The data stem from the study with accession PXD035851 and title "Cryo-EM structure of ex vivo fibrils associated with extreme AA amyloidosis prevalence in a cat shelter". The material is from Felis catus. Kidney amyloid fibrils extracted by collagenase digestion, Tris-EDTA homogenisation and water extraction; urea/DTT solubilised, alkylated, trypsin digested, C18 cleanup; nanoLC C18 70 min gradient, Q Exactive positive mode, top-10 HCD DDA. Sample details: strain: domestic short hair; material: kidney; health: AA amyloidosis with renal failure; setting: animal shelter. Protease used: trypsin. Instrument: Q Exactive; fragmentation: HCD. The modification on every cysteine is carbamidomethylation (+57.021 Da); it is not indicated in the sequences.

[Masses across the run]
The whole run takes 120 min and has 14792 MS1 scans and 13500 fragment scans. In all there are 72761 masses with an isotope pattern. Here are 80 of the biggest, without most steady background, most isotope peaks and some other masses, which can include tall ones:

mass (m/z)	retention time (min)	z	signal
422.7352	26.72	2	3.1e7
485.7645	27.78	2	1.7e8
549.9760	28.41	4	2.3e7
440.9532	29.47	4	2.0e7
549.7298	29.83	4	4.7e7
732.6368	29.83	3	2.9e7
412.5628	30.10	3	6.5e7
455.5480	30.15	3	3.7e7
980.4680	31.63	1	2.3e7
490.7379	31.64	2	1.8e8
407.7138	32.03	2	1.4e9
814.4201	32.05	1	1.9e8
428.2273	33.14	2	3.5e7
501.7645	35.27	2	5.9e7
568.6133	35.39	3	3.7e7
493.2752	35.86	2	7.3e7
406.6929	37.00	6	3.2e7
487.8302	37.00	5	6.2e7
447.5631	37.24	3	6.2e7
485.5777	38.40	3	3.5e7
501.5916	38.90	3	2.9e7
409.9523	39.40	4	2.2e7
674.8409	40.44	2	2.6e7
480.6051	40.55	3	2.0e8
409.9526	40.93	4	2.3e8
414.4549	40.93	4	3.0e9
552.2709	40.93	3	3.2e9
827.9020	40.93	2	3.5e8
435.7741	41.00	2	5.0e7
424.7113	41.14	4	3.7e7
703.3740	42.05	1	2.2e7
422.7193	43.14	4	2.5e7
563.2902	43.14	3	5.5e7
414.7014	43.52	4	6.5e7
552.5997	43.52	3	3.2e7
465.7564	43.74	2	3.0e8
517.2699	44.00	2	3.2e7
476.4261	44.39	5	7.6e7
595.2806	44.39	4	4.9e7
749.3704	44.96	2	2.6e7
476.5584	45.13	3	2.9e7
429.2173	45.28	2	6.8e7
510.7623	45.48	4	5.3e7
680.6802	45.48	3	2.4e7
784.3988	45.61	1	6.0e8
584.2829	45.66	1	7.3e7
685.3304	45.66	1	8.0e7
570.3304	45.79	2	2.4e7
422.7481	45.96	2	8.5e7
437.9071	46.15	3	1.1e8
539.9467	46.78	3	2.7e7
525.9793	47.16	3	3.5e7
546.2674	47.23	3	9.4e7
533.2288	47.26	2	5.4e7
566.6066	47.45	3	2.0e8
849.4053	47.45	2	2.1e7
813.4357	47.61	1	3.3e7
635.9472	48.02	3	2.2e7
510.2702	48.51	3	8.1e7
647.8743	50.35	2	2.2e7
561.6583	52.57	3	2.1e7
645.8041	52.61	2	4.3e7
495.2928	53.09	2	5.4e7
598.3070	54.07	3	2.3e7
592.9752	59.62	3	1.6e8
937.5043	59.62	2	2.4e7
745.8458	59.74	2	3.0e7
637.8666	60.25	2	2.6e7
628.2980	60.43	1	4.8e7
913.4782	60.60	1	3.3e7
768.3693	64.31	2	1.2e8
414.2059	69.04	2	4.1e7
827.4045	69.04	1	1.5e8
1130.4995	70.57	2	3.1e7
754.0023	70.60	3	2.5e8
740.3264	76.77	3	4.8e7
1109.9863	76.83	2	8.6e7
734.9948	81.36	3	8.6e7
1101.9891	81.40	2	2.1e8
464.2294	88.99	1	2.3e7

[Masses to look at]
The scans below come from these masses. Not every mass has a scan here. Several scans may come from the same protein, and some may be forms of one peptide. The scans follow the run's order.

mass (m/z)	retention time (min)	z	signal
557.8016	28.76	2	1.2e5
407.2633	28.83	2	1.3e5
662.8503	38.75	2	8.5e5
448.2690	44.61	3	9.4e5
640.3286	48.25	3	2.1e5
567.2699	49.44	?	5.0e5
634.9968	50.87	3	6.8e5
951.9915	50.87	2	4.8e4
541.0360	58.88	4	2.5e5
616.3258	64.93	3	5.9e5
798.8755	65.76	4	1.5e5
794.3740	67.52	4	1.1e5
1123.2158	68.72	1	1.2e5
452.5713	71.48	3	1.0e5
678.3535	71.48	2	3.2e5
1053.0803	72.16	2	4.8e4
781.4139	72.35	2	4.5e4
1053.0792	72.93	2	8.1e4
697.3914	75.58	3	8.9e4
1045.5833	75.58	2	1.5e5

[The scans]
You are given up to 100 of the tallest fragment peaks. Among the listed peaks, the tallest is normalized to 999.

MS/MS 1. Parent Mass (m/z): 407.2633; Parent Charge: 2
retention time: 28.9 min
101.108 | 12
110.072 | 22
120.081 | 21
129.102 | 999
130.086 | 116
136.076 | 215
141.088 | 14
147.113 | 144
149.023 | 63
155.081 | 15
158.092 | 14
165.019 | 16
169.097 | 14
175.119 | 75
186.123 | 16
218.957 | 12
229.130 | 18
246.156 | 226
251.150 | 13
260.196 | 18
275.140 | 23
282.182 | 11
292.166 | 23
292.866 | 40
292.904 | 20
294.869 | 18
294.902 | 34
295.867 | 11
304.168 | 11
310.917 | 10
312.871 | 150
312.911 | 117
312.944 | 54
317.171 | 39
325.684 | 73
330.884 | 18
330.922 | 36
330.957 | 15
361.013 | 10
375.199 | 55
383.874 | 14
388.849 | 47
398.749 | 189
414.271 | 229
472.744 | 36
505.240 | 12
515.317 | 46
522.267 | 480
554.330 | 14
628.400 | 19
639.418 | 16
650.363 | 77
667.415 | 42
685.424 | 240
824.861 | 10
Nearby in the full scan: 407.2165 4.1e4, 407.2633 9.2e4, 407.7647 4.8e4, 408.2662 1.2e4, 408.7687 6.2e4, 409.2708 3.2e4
Ranking:
1) KGLTPGLK - 0.99
Protein: Long-chain-fatty-acid--CoA ligase (ACSL5, A0ABI7W132)
What each peak is: 101.108 [a1], 129.102 [y1-H2O], 130.086 [y1-NH3], 147.113 [y1], 169.097 [b2-NH3], 186.123 [b2], 260.196 [y2], 282.182 [b3-NH3], 398.749 [precursor-NH3++], 414.271 [y4], 515.317 [y5], 554.330 [b6], 628.400 [y6], 639.418 [a7], 667.415 [b7], 685.424 [y7]

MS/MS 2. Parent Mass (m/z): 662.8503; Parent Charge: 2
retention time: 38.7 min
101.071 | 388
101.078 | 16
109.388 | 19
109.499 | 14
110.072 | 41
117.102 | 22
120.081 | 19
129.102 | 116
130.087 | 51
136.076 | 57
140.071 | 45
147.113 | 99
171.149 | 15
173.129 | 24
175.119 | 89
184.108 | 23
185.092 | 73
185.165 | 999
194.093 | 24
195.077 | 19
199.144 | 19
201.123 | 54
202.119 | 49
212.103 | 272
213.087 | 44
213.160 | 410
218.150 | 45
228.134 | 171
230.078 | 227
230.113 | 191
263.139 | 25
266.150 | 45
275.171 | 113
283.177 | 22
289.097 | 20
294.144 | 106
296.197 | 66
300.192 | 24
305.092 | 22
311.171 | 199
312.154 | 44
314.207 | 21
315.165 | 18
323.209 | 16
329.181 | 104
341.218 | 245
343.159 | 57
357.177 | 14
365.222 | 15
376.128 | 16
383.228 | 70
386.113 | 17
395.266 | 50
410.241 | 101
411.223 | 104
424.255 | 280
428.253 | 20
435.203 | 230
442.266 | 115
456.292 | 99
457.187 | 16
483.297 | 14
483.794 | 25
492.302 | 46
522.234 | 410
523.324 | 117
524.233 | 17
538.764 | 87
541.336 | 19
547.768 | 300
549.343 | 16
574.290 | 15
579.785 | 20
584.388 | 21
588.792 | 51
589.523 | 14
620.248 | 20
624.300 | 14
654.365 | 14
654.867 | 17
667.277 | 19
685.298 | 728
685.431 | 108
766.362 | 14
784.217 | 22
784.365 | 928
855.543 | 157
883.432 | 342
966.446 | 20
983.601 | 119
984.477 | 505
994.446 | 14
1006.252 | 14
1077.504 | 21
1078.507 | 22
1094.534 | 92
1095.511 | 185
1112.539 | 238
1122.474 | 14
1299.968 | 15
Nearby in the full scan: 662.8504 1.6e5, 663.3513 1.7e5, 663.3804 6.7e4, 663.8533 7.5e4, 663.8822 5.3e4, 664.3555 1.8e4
Ranking:
1) IVQTVVYSCGAK - 0.99
Protein: Long-chain-fatty-acid--CoA ligase (ACSL5, A0ABI7W132)
What each peak is: 101.071 [imm(Q)], 129.102 [y1-H2O], 130.087 [y1-NH3], 136.076 [imm(Y)], 147.113 [y1], 171.149 [int(VV-CO)], 185.165 [a2], 199.144 [int(VV)], 201.123 [y2-NH3], 202.119 [int(QT-CO)], 212.103 [int(QT-H2O)], 213.160 [b2], 218.150 [y2], 228.134 [int(VQ)], 230.113 [int(QT)], 263.139 [int(VY)], 275.171 [y3], 289.097 [int(CGA)], 300.192 [int(TVV)], 305.092 [int(SCG)], 311.171 [int(VQT-H2O)], 323.209 [b3-H2O], 329.181 [int(VQT)], 341.218 [b3], 376.128 [int(SCGA)], 424.255 [b4-H2O], 428.253 [int(VQTV)], 435.203 [y4], 442.266 [b4], 522.234 [y5], 523.324 [b5-H2O], 541.336 [b5], 547.768 [y10-H2O++], 685.298 [y6], 766.362 [y7-H2O], 784.365 [y7], 883.432 [y8], 984.477 [y9], 1094.534 [y10-H2O], 1095.511 [y10-NH3], 1112.539 [y10]

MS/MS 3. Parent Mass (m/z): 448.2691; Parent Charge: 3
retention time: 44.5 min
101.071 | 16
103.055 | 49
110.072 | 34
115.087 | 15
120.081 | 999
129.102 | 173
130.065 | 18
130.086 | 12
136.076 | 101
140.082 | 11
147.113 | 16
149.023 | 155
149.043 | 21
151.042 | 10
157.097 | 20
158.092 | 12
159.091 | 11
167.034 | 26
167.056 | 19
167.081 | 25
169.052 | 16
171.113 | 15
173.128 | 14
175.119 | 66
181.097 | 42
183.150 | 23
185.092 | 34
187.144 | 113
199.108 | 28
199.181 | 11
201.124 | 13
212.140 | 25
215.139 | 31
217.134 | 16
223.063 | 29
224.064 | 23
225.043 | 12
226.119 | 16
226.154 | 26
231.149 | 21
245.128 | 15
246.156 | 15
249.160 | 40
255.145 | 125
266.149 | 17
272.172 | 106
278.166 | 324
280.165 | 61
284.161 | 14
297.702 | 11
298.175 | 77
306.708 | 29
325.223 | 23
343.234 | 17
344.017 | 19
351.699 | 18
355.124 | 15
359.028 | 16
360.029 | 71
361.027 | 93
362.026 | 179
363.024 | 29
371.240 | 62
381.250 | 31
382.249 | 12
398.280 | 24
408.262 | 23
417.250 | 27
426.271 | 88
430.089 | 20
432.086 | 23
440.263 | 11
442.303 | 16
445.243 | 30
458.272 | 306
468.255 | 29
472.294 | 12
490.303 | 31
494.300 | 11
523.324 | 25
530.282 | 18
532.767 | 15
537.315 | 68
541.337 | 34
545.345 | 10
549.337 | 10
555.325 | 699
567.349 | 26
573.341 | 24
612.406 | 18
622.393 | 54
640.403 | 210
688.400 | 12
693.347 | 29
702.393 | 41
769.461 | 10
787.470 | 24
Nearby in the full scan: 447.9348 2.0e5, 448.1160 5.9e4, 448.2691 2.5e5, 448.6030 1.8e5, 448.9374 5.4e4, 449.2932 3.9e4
Ranking:
1) TLKPTVFPSVPR isolated at M+1 - 0.99
Protein: Long-chain-fatty-acid--CoA ligase (ACSL5, A0ABI7W132)
What each peak is: 120.081 [imm(F)], 157.097 [int(PS-CO)], 158.092 [y1-NH3], 167.081 [int(PS-H2O)], 171.113 [int(PT-CO)], 173.128 [int(TV-CO)], 175.119 [y1], 181.097 [int(PT-H2O)], 185.092 [int(PS)], 187.144 [a2], 199.108 [int(PT)], 201.124 [int(TV)], 215.139 [b2], 217.134 [int(FP-CO)], 226.154 [int(KP)], 245.128 [int(FP)], 255.145 [y2-NH3], 266.149 [int(PSV-H2O)], 272.172 [y2], 278.166 [y5++], 280.165 [int(PTV-H2O)], 284.161 [int(PSV)], 298.175 [int(PTV)], 325.223 [b3-H2O], 343.234 [b3], 351.699 [y6++], 371.240 [y3], 426.271 [int(KPTV)], 440.263 [y4-H2O], 445.243 [int(PTVF)], 458.272 [y4], 523.324 [b5-H2O], 537.315 [y5-H2O], 541.337 [b5], 555.325 [y5], 612.406 [a6], 622.393 [b6-H2O], 640.403 [b6], 702.393 [y6], 769.461 [b7-H2O], 787.470 [b7]

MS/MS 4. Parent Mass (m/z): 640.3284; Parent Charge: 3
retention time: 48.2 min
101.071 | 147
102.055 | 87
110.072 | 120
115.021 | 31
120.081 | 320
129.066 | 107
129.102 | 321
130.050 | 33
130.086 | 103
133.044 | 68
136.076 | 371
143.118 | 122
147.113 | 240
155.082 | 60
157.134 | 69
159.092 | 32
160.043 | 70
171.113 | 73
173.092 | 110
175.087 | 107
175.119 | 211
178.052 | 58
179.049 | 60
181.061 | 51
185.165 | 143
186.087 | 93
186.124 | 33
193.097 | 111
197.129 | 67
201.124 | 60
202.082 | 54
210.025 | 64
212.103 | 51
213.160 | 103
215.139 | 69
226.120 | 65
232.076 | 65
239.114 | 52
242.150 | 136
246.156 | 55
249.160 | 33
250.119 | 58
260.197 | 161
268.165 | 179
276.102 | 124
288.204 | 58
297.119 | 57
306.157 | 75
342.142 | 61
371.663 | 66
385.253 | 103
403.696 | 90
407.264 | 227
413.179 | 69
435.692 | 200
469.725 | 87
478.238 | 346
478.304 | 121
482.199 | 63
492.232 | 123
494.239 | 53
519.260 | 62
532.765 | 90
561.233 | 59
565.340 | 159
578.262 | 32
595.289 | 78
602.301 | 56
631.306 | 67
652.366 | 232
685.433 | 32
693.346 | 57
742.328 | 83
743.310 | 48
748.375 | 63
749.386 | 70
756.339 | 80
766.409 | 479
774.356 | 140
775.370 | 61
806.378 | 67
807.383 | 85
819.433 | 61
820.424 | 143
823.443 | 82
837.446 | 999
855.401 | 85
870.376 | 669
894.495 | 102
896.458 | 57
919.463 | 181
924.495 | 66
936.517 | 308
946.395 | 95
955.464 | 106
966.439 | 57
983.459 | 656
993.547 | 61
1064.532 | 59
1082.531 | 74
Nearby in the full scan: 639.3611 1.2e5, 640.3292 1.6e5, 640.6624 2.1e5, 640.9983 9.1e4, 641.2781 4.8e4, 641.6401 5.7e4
Ranking:
1) GAM[Oxidation]LTHENIVANSSAFLK - 0.99
Protein: Long-chain-fatty-acid--CoA ligase (ACSL5, A0ABI7W132)
What each peak is: 101.071 [a2], 102.055 [imm(E)], 110.072 [imm(H)], 120.081 [imm(F)], 129.066 [b2], 129.102 [y1-H2O], 130.086 [y1-NH3], 143.118 [int(VA-CO)], 147.113 [y1], 171.113 [int(VA)], 185.165 [int(IV-CO)], 186.087 [int(AN)], 197.129 [int(LT-H2O)], 202.082 [int(NS)], 212.103 [b3-CH4SO], 213.160 [int(IV)], 215.139 [int(LT)], 239.114 [int(TH)], 260.197 [y2], 276.102 [b3], 407.264 [y3], 435.692 [b8++], 478.304 [y4], 482.199 [int(THEN)], 492.232 [b9++], 494.239 [int(HENI)], 532.765 [b10-H2O++], 565.340 [y5], 652.366 [y6], 749.386 [y7-NH3], 756.339 [b7], 766.409 [y7], 806.378 [b8-CH4SO], 819.433 [y8-H2O], 820.424 [y8-NH3], 837.446 [y8], 870.376 [b8], 919.463 [b9-CH4SO], 936.517 [y9], 955.464 [a9], 966.439 [b9-NH3], 983.459 [b9], 1064.532 [b10-H2O], 1082.531 [b10]

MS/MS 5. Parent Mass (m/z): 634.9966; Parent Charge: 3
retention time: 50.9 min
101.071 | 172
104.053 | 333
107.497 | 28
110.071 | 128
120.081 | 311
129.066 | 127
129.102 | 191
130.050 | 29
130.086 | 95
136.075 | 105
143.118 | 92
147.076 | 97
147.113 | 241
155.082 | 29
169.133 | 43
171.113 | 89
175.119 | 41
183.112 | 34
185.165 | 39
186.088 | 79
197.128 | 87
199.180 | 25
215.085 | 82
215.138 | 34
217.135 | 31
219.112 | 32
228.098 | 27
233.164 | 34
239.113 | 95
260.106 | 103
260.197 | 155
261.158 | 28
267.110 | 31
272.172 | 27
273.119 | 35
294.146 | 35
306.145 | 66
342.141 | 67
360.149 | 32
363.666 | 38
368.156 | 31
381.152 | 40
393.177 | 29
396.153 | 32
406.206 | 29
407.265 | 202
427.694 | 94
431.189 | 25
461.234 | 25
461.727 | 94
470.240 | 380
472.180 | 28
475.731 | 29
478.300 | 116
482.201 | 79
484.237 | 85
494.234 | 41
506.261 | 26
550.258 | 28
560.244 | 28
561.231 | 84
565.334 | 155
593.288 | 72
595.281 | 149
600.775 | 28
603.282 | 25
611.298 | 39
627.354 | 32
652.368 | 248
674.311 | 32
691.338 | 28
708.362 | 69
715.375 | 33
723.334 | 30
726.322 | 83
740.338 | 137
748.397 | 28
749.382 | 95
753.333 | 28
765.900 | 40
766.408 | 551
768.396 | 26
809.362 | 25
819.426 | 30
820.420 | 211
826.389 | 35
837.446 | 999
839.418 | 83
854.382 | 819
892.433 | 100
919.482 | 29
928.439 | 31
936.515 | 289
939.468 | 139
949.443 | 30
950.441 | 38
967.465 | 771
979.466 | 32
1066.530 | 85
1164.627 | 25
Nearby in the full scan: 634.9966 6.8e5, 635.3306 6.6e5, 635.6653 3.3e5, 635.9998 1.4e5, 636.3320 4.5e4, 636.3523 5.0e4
Compared with scan 4, the neutral mass is about 16.00 Da lighter. Shared peaks include that scan's y2, y3, y4, y5, y6, y7, y8 and y9. Shifted by that mass, divided by the ion's charge: scan 4's b3 to 260.106, b7 to 740.338, b8 to 854.382, b8++ to 427.694, b9 to 967.465.
Ranking:
1) GAMLTHENIVANSSAFLK - 0.99
Protein: Long-chain-fatty-acid--CoA ligase (ACSL5, A0ABI7W132)
What each peak is: 101.071 [a2], 104.053 [imm(M)], 110.071 [imm(H)], 120.081 [imm(F)], 129.066 [b2], 129.102 [y1-H2O], 130.086 [y1-NH3], 143.118 [int(VA-CO)], 147.113 [y1], 171.113 [int(VA)], 186.088 [int(AN)], 197.128 [int(LT-H2O)], 215.138 [int(LT)], 219.112 [int(AF)], 233.164 [int(FL-CO)], 239.113 [int(TH)], 260.106 [b3], 260.197 [y2], 261.158 [int(FL)], 267.110 [int(HE)], 273.119 [int(ANS)], 306.145 [int(SAF)], 360.149 [int(ANSS)], 368.156 [int(THE)], 381.152 [int(HEN)], 393.177 [int(SSAF)], 407.265 [y3], 427.694 [b8++], 478.300 [y4], 482.201 [int(THEN)], 484.237 [b9++], 494.234 [int(HENI)], 565.334 [y5], 593.288 [b6-H2O], 611.298 [b6], 652.368 [y6], 715.375 [y13++], 740.338 [b7], 748.397 [y7-H2O], 749.382 [y7-NH3], 765.900 [y14++], 766.408 [y7], 820.420 [y8-NH3], 826.389 [a8], 837.446 [y8], 854.382 [b8], 919.482 [y9-NH3], 936.515 [y9], 939.468 [a9], 950.441 [b9-NH3], 967.465 [b9], 1066.530 [b10]

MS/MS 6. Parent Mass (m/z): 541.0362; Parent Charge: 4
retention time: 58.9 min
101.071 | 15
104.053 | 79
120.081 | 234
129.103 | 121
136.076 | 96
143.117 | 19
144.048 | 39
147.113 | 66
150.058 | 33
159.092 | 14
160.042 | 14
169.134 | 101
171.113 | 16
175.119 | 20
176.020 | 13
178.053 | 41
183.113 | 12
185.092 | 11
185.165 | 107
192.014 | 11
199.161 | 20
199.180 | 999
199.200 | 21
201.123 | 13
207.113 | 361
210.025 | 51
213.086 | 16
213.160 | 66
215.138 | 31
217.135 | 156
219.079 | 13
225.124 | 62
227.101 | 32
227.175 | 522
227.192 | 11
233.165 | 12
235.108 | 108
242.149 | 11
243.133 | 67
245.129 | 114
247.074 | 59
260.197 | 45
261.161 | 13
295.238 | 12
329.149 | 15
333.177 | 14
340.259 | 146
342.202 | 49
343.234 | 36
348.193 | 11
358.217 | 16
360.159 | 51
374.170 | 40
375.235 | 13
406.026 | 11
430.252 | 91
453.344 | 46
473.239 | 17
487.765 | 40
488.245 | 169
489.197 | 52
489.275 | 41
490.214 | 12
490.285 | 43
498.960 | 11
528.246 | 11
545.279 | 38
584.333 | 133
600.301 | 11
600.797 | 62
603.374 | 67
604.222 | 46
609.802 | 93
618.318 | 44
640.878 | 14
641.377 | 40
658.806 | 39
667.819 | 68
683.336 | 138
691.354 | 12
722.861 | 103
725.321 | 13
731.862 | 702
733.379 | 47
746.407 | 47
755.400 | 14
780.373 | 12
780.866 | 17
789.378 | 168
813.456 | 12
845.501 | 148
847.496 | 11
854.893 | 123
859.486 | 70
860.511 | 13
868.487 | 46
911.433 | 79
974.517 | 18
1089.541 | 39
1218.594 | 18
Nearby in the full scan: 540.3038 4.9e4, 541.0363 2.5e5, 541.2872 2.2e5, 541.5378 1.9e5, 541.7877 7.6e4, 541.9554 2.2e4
Ranking:
1) LIILMDPFEDDLKERGEK - 0.99
Protein: Long-chain-fatty-acid--CoA ligase (ACSL5, A0ABI7W132)
What each peak is: 104.053 [imm(M)], 120.081 [imm(F)], 129.103 [y1-H2O], 147.113 [y1], 185.092 [int(DP-CO)], 199.180 [a2], 213.086 [int(DP)], 217.135 [int(LM-CO)], 219.079 [int(MD-CO)], 227.175 [b2], 245.129 [int(LM)], 247.074 [int(MD)], 333.177 [y3], 340.259 [b3], 358.217 [int(ILM)], 360.159 [int(LMD)], 374.170 [int(PFE)], 430.252 [y7++], 453.344 [b4], 473.239 [int(ILMD)], 487.765 [y8++], 488.245 [y12+++], 489.197 [int(DPFE)], 489.275 [y4], 545.279 [y9++], 600.301 [y5-H2O], 600.797 [y10-H2O++], 604.222 [int(PFEDD)], 609.802 [y10++], 618.318 [y5], 683.336 [y11++], 722.861 [y12-H2O++], 731.862 [y12++], 746.407 [y6], 780.373 [y13-H2O++], 780.866 [y13-NH3++], 789.378 [y13++], 854.893 [y14++], 859.486 [y7], 911.433 [y15++], 974.517 [y8], 1089.541 [y9], 1218.594 [y10]

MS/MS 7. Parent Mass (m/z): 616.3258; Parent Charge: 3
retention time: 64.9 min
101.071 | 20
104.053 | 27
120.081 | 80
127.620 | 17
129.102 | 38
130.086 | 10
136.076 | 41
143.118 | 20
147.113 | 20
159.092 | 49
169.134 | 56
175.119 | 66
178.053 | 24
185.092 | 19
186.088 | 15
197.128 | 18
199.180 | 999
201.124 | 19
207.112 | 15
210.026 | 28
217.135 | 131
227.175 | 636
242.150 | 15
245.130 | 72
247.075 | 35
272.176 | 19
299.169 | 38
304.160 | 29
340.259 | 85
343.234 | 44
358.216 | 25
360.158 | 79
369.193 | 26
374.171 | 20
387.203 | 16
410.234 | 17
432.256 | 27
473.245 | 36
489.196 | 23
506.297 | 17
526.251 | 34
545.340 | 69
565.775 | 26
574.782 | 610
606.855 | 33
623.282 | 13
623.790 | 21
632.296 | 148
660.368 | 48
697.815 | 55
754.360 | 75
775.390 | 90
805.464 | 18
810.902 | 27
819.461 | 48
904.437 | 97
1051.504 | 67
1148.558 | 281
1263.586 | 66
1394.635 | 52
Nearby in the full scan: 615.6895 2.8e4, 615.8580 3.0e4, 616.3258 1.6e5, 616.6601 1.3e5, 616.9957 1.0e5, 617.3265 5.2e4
Against scan 6, the neutral mass is about 314.16 Da lighter. Recurring here: scan 6's b2 and b3. Moved by the same mass: that scan's y4 to 175.119 (y1 here), y5 to 304.160 (y2 here), y6 to 432.256 (y3 here), y8 to 660.368 (y5 here), y9 to 775.390 (y6 here).
Ranking:
1) LIILMDPFEDDLKER - 0.99
Protein: Long-chain-fatty-acid--CoA ligase (ACSL5, A0ABI7W132)
What each peak is: 104.053 [imm(M)], 120.081 [imm(F)], 175.119 [y1], 199.180 [a2], 217.135 [int(LM-CO)], 227.175 [b2], 245.130 [int(LM)], 247.075 [int(MD)], 304.160 [y2], 340.259 [b3], 358.216 [int(ILM)], 360.158 [int(LMD)], 374.171 [int(PFE)], 432.256 [y3], 473.245 [int(ILMD)], 489.196 [int(DPFE)], 526.251 [y8++], 545.340 [y4], 565.775 [y9-H2O++], 574.782 [y9++], 632.296 [y10++], 660.368 [y5], 697.815 [y11++], 754.360 [y12++], 775.390 [y6], 810.902 [y13++], 904.437 [y7], 1051.504 [y8], 1148.558 [y9], 1263.586 [y10], 1394.635 [y11]

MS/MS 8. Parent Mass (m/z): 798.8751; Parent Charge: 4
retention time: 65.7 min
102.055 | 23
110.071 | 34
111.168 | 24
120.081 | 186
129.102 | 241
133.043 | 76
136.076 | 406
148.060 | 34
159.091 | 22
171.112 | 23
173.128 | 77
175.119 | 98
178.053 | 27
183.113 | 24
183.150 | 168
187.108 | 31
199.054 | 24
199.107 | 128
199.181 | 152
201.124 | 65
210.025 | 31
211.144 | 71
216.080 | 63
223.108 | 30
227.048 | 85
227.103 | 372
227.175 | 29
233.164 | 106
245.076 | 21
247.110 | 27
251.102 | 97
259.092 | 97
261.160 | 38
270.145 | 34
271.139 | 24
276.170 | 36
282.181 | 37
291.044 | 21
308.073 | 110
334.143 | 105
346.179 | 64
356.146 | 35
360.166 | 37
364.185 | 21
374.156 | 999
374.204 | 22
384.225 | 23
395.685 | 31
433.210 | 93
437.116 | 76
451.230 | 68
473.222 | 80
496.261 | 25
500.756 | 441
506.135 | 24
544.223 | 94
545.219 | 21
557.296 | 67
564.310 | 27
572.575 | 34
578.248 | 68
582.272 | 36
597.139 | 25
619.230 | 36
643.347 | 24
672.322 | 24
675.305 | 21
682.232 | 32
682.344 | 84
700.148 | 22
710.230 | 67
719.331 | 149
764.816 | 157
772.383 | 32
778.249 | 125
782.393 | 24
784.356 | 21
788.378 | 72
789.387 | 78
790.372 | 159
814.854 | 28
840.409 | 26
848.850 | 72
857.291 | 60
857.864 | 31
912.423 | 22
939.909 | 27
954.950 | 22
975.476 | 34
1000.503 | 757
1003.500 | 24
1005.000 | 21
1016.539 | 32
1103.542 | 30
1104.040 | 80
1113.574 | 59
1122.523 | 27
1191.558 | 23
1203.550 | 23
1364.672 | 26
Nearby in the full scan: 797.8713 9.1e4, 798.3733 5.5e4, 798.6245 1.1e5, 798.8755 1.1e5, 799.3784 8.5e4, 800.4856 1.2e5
Ranking:
1) CM[Oxidation]ECIFKPTTEDVSISYLPLAHMFER isolated at M+2 - 0.99
Protein: Long-chain-fatty-acid--CoA ligase (ACSL5, A0ABI7W132)
What each peak is: 102.055 [imm(E)], 110.071 [imm(H)], 120.081 [imm(F)], 133.043 [a1], 136.076 [imm(Y)], 171.112 [int(PT-CO)], 173.128 [int(SI-CO)], 175.119 [y1], 183.113 [int(SI-H2O)], 183.150 [int(LP-CO)], 187.108 [int(VS)], 199.107 [int(PT)], 201.124 [int(SI)], 211.144 [int(LP)], 223.108 [int(SY-CO)], 233.164 [int(IF-CO)], 245.076 [int(ED)], 251.102 [int(SY)], 261.160 [int(IF)], 276.170 [int(FK)], 282.181 [int(PLA)], 308.073 [b2], 360.166 [y5++], 364.185 [int(ISY)], 374.204 [int(YLP)], 395.685 [y6++], 437.116 [b3], 451.230 [y3], 500.756 [y8++], 544.223 [int(PTTED)], 545.219 [int(HMFE)], 557.296 [y9++], 582.272 [y4], 597.139 [b4], 682.232 [a5], 682.344 [y11++], 710.230 [b5], 719.331 [y5], 764.816 [b12++], 782.393 [y13++], 790.372 [y6], 848.850 [b14-H2O++], 857.291 [b6], 857.864 [b14++], 1000.503 [y8], 1103.542 [y19++], 1104.040 [y19++ isotope], 1113.574 [y9]

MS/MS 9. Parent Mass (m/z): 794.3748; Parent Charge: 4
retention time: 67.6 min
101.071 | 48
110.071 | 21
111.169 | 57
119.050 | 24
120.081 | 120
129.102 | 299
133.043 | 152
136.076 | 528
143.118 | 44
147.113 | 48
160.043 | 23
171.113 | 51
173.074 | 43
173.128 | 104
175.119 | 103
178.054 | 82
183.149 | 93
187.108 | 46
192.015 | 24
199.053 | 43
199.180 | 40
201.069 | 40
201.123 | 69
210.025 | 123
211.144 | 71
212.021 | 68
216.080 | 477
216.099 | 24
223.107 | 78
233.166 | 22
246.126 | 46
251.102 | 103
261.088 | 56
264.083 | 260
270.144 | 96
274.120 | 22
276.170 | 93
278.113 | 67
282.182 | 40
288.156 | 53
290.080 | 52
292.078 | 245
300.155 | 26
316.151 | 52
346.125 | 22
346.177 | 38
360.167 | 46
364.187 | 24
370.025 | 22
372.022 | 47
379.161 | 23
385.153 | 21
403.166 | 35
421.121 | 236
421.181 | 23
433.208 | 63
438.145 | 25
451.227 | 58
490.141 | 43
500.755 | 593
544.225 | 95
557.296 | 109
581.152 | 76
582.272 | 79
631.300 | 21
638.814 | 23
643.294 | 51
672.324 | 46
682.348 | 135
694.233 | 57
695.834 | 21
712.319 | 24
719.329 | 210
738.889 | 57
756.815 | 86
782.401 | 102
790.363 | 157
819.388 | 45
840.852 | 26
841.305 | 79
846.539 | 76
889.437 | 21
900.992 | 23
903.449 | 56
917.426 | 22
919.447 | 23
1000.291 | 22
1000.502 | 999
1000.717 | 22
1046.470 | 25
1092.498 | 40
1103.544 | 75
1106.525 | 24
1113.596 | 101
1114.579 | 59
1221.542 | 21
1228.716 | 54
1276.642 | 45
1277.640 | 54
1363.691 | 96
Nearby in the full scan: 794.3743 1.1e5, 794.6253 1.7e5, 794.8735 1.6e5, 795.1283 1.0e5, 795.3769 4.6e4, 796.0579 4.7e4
Ranking:
1) CMECIFKPTTEDVSISYLPLAHMFER - 0.99
Protein: Long-chain-fatty-acid--CoA ligase (ACSL5, A0ABI7W132)
What each peak is: 110.071 [imm(H)], 120.081 [imm(F)], 133.043 [a1], 136.076 [imm(Y)], 173.128 [int(SI-CO)], 175.119 [y1], 183.149 [int(LP-CO)], 187.108 [int(VS)], 201.123 [int(SI)], 211.144 [int(LP)], 223.107 [int(SY-CO)], 246.126 [int(CI-CO)], 251.102 [int(SY)], 261.088 [int(ME)], 264.083 [a2], 270.144 [int(SIS-H2O)], 274.120 [int(CI)], 276.170 [int(FK)], 282.182 [int(PLA)], 288.156 [int(SIS)], 290.080 [int(EC)], 292.078 [b2], 300.155 [int(PTT)], 346.125 [int(TED)], 346.177 [int(ISY-H2O)], 360.167 [y5++], 364.187 [int(ISY)], 385.153 [int(ECI-H2O)], 403.166 [int(ECI)], 421.121 [b3], 451.227 [y3], 500.755 [y8++], 544.225 [int(PTTED)], 557.296 [y9++], 581.152 [b4], 582.272 [y4], 643.294 [int(PTTEDV)], 682.348 [y11++], 694.233 [b5], 719.329 [y5], 738.889 [y12++], 756.815 [b12++], 782.401 [y13++], 790.363 [y6], 840.852 [b14-H2O++], 841.305 [b6], 889.437 [y15++], 903.449 [y7], 1000.502 [y8], 1103.544 [y19++], 1113.596 [y9], 1276.642 [y10], 1277.640 [y10 isotope], 1363.691 [y11]

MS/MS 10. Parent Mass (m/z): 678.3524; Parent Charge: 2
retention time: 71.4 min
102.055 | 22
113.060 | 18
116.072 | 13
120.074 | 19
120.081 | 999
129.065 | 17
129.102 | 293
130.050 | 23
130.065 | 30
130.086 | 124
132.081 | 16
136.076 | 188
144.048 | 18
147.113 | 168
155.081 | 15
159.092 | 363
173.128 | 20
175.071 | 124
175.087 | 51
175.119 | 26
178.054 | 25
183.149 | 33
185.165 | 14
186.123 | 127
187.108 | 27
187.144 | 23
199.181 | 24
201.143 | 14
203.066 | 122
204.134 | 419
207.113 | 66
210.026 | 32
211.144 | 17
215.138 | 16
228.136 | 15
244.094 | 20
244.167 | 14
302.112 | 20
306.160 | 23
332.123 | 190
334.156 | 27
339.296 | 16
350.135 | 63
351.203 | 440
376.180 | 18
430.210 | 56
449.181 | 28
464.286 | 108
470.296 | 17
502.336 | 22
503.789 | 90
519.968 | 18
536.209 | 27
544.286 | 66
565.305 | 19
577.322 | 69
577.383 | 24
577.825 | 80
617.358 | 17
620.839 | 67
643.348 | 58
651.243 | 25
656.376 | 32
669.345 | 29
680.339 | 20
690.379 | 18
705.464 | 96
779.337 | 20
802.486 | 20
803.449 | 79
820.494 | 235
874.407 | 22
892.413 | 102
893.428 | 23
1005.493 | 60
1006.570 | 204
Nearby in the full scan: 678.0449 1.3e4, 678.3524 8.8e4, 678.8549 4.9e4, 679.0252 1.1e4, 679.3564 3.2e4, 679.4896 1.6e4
Ranking:
1) DSFWDKLIFGK - 0.99
Protein: Long-chain-fatty-acid--CoA ligase (ACSL5, A0ABI7W132)
What each peak is: 120.081 [imm(F)], 129.102 [y1-H2O], 130.086 [y1-NH3], 147.113 [y1], 159.092 [imm(W)], 175.071 [a2], 186.123 [y2-H2O], 187.108 [y2-NH3], 203.066 [b2], 204.134 [y2], 302.112 [int(WD)], 306.160 [int(FW-CO)], 332.123 [b3-H2O], 334.156 [int(FW)], 350.135 [b3], 351.203 [y3], 430.210 [int(WDK)], 449.181 [int(FWD)], 464.286 [y4], 470.296 [int(DKLI)], 502.336 [int(KLIF)], 503.789 [y8++], 536.209 [b4], 577.322 [y9++], 577.825 [y9++ isotope], 620.839 [y10++], 651.243 [b5], 669.345 [precursor-H2O++], 705.464 [y6], 779.337 [b6], 802.486 [y7-H2O], 820.494 [y7], 874.407 [b7-H2O], 892.413 [b7], 1006.570 [y8]

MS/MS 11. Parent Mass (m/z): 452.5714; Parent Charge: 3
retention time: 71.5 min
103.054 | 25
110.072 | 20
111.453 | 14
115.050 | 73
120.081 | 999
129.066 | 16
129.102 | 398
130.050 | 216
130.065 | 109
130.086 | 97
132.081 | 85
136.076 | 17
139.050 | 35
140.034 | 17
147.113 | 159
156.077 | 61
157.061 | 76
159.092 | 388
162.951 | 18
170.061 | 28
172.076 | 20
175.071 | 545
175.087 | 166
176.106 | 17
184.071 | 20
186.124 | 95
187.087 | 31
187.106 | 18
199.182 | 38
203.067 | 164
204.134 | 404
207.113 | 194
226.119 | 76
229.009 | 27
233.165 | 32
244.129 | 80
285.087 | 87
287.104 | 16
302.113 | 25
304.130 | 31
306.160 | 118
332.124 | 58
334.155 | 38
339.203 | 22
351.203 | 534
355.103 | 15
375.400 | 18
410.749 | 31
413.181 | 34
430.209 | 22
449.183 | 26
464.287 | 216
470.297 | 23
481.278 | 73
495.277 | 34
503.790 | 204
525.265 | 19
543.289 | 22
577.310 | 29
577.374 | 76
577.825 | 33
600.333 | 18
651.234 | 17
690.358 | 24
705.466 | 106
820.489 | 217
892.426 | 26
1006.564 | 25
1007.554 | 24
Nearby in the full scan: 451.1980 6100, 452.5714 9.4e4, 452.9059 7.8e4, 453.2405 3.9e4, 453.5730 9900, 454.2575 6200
Same neutral mass as scan 10, at another charge and at about the same time. Shared peaks include that scan's y1, y2, y3, y4, y6, y7, y8 and y8++.
Ranking:
1) DSFWDKLIFGK - 0.99
Protein: Long-chain-fatty-acid--CoA ligase (ACSL5, A0ABI7W132)
What each peak is: 120.081 [imm(F)], 129.102 [y1-H2O], 130.086 [y1-NH3], 147.113 [y1], 159.092 [imm(W)], 175.071 [a2], 176.106 [y3++], 186.124 [y2-H2O], 187.106 [y2-NH3], 203.067 [b2], 204.134 [y2], 244.129 [int(DK)], 302.113 [int(WD)], 306.160 [int(FW-CO)], 332.124 [b3-H2O], 334.155 [int(FW)], 351.203 [y3], 410.749 [y7++], 430.209 [int(WDK)], 449.183 [int(FWD)], 464.287 [y4], 470.297 [int(DKLI)], 495.277 [y8-NH3++], 503.790 [y8++], 543.289 [int(WDKL)], 577.374 [y5], 651.234 [b5], 705.466 [y6], 820.489 [y7], 892.426 [b7], 1006.564 [y8]

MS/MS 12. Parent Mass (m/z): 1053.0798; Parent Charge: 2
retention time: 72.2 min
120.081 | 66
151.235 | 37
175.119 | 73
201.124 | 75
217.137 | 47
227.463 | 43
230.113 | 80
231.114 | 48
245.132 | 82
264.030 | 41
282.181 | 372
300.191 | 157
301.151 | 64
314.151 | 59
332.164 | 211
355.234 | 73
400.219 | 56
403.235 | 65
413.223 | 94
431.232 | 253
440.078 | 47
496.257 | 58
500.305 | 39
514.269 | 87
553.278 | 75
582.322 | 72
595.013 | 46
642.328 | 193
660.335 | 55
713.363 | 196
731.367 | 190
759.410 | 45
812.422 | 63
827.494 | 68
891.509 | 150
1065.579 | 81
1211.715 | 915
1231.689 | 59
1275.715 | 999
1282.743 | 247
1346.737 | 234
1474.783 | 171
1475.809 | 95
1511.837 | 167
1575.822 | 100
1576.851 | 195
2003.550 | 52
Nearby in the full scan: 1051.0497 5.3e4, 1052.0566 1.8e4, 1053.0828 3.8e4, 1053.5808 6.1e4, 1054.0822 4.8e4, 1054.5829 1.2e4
Ranking:
1) VSLMVTGAAPISSPVLM[Oxidation]FLR - 0.90
Protein: Long-chain-fatty-acid--CoA ligase (ACSL5, A0ABI7W132)
What each peak is: 120.081 [imm(F)], 175.119 [y1], 201.124 [int(SL)], 217.137 [int(LM-CO)], 230.113 [int(TGA)], 231.114 [int(MV)], 245.132 [int(LM)], 282.181 [b3-H2O], 300.191 [b3], 301.151 [int(TGAA)], 314.151 [int(SLM-H2O)], 332.164 [int(SLM)], 403.235 [a4], 413.223 [b4-H2O], 431.232 [b4], 759.410 [b8], 812.422 [b9-H2O], 891.509 [y7], 1065.579 [y9], 1211.715 [y11-CH4SO], 1275.715 [y11], 1282.743 [y12-CH4SO], 1346.737 [y12], 1474.783 [y14]

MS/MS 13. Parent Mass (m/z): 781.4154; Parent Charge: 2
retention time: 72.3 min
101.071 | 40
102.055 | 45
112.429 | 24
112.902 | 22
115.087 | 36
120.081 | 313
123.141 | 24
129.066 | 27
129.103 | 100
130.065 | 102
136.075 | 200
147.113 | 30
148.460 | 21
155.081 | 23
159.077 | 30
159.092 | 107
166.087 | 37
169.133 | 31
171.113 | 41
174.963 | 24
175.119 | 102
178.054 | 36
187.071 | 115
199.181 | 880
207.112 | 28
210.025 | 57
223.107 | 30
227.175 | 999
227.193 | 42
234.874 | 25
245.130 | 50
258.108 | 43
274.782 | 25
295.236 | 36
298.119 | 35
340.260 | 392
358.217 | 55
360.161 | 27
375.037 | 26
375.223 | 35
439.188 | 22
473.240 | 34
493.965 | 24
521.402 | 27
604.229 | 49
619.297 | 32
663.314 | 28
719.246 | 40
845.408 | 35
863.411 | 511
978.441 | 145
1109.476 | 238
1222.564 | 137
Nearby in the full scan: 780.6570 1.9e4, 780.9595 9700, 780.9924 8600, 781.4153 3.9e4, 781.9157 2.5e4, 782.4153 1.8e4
Relative to scan 7, the neutral mass is about 285.14 Da lighter. The peaks in common include that scan's b2 and b3. Moved by the same mass: scan 7's y3 to 147.113 (y1 here), y5 to 375.223 (y3 here), y7 to 619.297 (y5 here), y9 to 863.411 (y7 here), y10 to 978.441 (y8 here).
Ranking:
1) LIILMDPFEDDLK - 0.99
Protein: Long-chain-fatty-acid--CoA ligase (ACSL5, A0ABI7W132)
What each peak is: 102.055 [imm(E)], 120.081 [imm(F)], 129.103 [y1-H2O], 147.113 [y1], 199.181 [a2], 227.175 [b2], 245.130 [int(LM)], 340.260 [b3], 358.217 [int(ILM)], 360.161 [int(LMD)], 375.223 [y3], 473.240 [int(ILMD)], 604.229 [int(PFEDD)], 619.297 [y5], 845.408 [y7-H2O], 863.411 [y7], 978.441 [y8], 1109.476 [y9], 1222.564 [y10]

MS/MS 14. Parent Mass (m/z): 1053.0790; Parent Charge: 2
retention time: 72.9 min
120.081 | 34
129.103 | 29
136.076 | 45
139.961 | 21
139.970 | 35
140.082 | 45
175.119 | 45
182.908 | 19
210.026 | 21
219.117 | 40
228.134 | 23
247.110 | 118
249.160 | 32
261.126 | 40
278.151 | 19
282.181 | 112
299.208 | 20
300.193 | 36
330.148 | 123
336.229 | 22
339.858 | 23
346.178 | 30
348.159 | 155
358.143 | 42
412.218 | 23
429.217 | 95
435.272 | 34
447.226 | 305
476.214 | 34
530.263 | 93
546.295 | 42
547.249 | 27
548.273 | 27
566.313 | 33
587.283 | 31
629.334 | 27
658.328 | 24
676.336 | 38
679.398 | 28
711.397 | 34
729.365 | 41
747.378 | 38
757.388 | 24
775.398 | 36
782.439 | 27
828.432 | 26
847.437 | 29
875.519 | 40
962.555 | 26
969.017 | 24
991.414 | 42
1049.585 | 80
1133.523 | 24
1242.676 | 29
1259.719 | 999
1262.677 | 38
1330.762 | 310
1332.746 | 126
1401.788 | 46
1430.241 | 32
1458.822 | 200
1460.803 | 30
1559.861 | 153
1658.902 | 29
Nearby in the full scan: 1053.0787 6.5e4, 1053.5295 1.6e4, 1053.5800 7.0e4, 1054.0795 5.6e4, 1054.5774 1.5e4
Ranking:
1) VSLM[Oxidation]VTGAAPISSPVLMFLR - 0.99
Protein: Long-chain-fatty-acid--CoA ligase (ACSL5, A0ABI7W132)
What each peak is: 120.081 [imm(F)], 175.119 [y1], 219.117 [int(M[Oxidation]V-CO)], 247.110 [int(M[Oxidation]V)], 261.126 [int(LM[Oxidation])], 282.181 [b3-H2O], 300.193 [b3], 330.148 [int(SLM[Oxidation]-H2O)], 348.159 [int(SLM[Oxidation])], 429.217 [b4-H2O], 435.272 [y3], 447.226 [b4], 546.295 [b5], 566.313 [y4], 629.334 [b6-H2O], 679.398 [y5], 757.388 [b8-H2O], 775.398 [b8], 782.439 [b9-CH4SO], 828.432 [b9-H2O], 875.519 [y7], 962.555 [y8], 1049.585 [y9], 1242.676 [y11-NH3], 1259.719 [y11], 1330.762 [y12], 1401.788 [y13], 1458.822 [y14], 1559.861 [y15]

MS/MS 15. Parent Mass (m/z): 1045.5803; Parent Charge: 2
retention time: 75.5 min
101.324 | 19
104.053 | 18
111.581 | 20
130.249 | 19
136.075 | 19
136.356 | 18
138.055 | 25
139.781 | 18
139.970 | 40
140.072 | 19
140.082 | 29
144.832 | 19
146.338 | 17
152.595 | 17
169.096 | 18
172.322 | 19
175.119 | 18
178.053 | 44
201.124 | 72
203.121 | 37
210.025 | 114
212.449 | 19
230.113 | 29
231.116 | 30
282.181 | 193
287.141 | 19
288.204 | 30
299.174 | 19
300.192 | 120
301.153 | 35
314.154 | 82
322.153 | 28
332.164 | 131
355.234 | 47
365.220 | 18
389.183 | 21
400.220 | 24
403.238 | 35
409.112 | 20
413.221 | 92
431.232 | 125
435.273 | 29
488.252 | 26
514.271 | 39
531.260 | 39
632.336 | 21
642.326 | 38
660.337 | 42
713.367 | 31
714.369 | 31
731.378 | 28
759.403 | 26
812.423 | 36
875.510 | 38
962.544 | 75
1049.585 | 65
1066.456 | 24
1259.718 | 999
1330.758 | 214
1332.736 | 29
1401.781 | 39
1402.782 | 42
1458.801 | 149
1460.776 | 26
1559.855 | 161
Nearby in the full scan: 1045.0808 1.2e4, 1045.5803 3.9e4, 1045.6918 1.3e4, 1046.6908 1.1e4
Ranking:
1) VSLMVTGAAPISSPVLMFLR isolated at M+1 - 0.99
Protein: Long-chain-fatty-acid--CoA ligase (ACSL5, A0ABI7W132)
What each peak is: 104.053 [imm(M)], 169.096 [b2-H2O], 175.119 [y1], 201.124 [int(SL)], 203.121 [int(MV-CO)], 230.113 [int(TGA)], 231.116 [int(MV)], 282.181 [b3-H2O], 288.204 [y2], 300.192 [b3], 301.153 [int(TGAA)], 314.154 [int(SLM-H2O)], 332.164 [int(SLM)], 389.183 [int(MVTG)], 403.238 [a4], 413.221 [b4-H2O], 431.232 [b4], 435.273 [y3], 759.403 [b8], 812.423 [b9-H2O], 875.510 [y7], 962.544 [y8], 1049.585 [y9], 1259.718 [y11], 1330.758 [y12], 1401.781 [y13], 1402.782 [y13 isotope], 1458.801 [y14], 1559.855 [y15]

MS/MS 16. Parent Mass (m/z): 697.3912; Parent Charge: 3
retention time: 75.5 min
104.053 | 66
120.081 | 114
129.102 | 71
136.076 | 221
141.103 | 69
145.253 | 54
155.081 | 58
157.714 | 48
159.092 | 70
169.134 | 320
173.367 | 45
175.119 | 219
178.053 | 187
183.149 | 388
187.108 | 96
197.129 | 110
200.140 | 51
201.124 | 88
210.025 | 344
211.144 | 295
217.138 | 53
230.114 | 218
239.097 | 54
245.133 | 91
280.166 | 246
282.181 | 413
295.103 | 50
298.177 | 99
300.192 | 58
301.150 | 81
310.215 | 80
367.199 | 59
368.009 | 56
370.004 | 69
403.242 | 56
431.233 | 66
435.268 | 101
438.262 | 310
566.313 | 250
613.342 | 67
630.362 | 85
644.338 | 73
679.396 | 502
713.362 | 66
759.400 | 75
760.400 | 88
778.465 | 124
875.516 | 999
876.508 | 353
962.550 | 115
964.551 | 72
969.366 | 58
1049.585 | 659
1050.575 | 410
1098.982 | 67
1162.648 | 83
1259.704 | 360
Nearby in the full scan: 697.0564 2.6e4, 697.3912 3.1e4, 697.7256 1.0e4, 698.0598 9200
Ranking:
1) VSLMVTGAAPISSPVLMFLR isolated at M+1 - 0.99
Protein: Long-chain-fatty-acid--CoA ligase (ACSL5, A0ABI7W132)
What each peak is: 104.053 [imm(M)], 120.081 [imm(F)], 169.134 [int(PV-CO)], 175.119 [y1], 183.149 [int(PI-CO)], 187.108 [b2], 197.129 [int(PV)], 201.124 [int(SL)], 211.144 [int(PI)], 217.138 [int(LM-CO)], 230.114 [int(TGA)], 245.133 [int(LM)], 280.166 [int(PIS-H2O)], 282.181 [b3-H2O], 298.177 [int(PIS)], 300.192 [b3], 301.150 [int(TGAA)], 310.215 [int(PVL)], 431.233 [b4], 435.268 [y3], 438.262 [y7++], 566.313 [y4], 613.342 [b6-H2O], 630.362 [y11++], 679.396 [y5], 759.400 [b8], 760.400 [b8 isotope], 778.465 [y6], 875.516 [y7], 962.550 [y8], 1049.585 [y9]

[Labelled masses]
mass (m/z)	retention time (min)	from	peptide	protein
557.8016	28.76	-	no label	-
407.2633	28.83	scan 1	KGLTPGLK	ACSL5
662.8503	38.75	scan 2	IVQTVVYSCGAK	ACSL5
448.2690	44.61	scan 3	TLKPTVFPSVPR isolated at M+1	ACSL5
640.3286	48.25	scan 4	GAM[Oxidation]LTHENIVANSSAFLK	ACSL5
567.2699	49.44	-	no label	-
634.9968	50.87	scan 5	GAMLTHENIVANSSAFLK	ACSL5
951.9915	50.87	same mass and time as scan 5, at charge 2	GAMLTHENIVANSSAFLK	ACSL5
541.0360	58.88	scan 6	LIILMDPFEDDLKERGEK	ACSL5
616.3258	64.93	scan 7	LIILMDPFEDDLKER	ACSL5
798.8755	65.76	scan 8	CM[Oxidation]ECIFKPTTEDVSISYLPLAHMFER isolated at M+2	ACSL5
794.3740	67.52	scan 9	CMECIFKPTTEDVSISYLPLAHMFER	ACSL5
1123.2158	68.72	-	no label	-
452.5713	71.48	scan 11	DSFWDKLIFGK	ACSL5
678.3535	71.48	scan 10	DSFWDKLIFGK	ACSL5
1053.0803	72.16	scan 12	VSLMVTGAAPISSPVLM[Oxidation]FLR	ACSL5
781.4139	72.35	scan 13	LIILMDPFEDDLK	ACSL5
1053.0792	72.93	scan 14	VSLM[Oxidation]VTGAAPISSPVLMFLR	ACSL5
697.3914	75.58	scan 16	VSLMVTGAAPISSPVLMFLR isolated at M+1	ACSL5
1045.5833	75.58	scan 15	VSLMVTGAAPISSPVLMFLR isolated at M+1	ACSL5

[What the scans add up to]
- Scans 1, 2, 3, 4, 5, 6, 7, 8, 9, 10, 11, 12, 13, 14, 15 and 16: 10 peptides of Long-chain-fatty-acid--CoA ligase (ACSL5, A0ABI7W132). These scans cover residues 253-278, 323-378, 395-406, 447-457 and 466-485 of its 736 residues.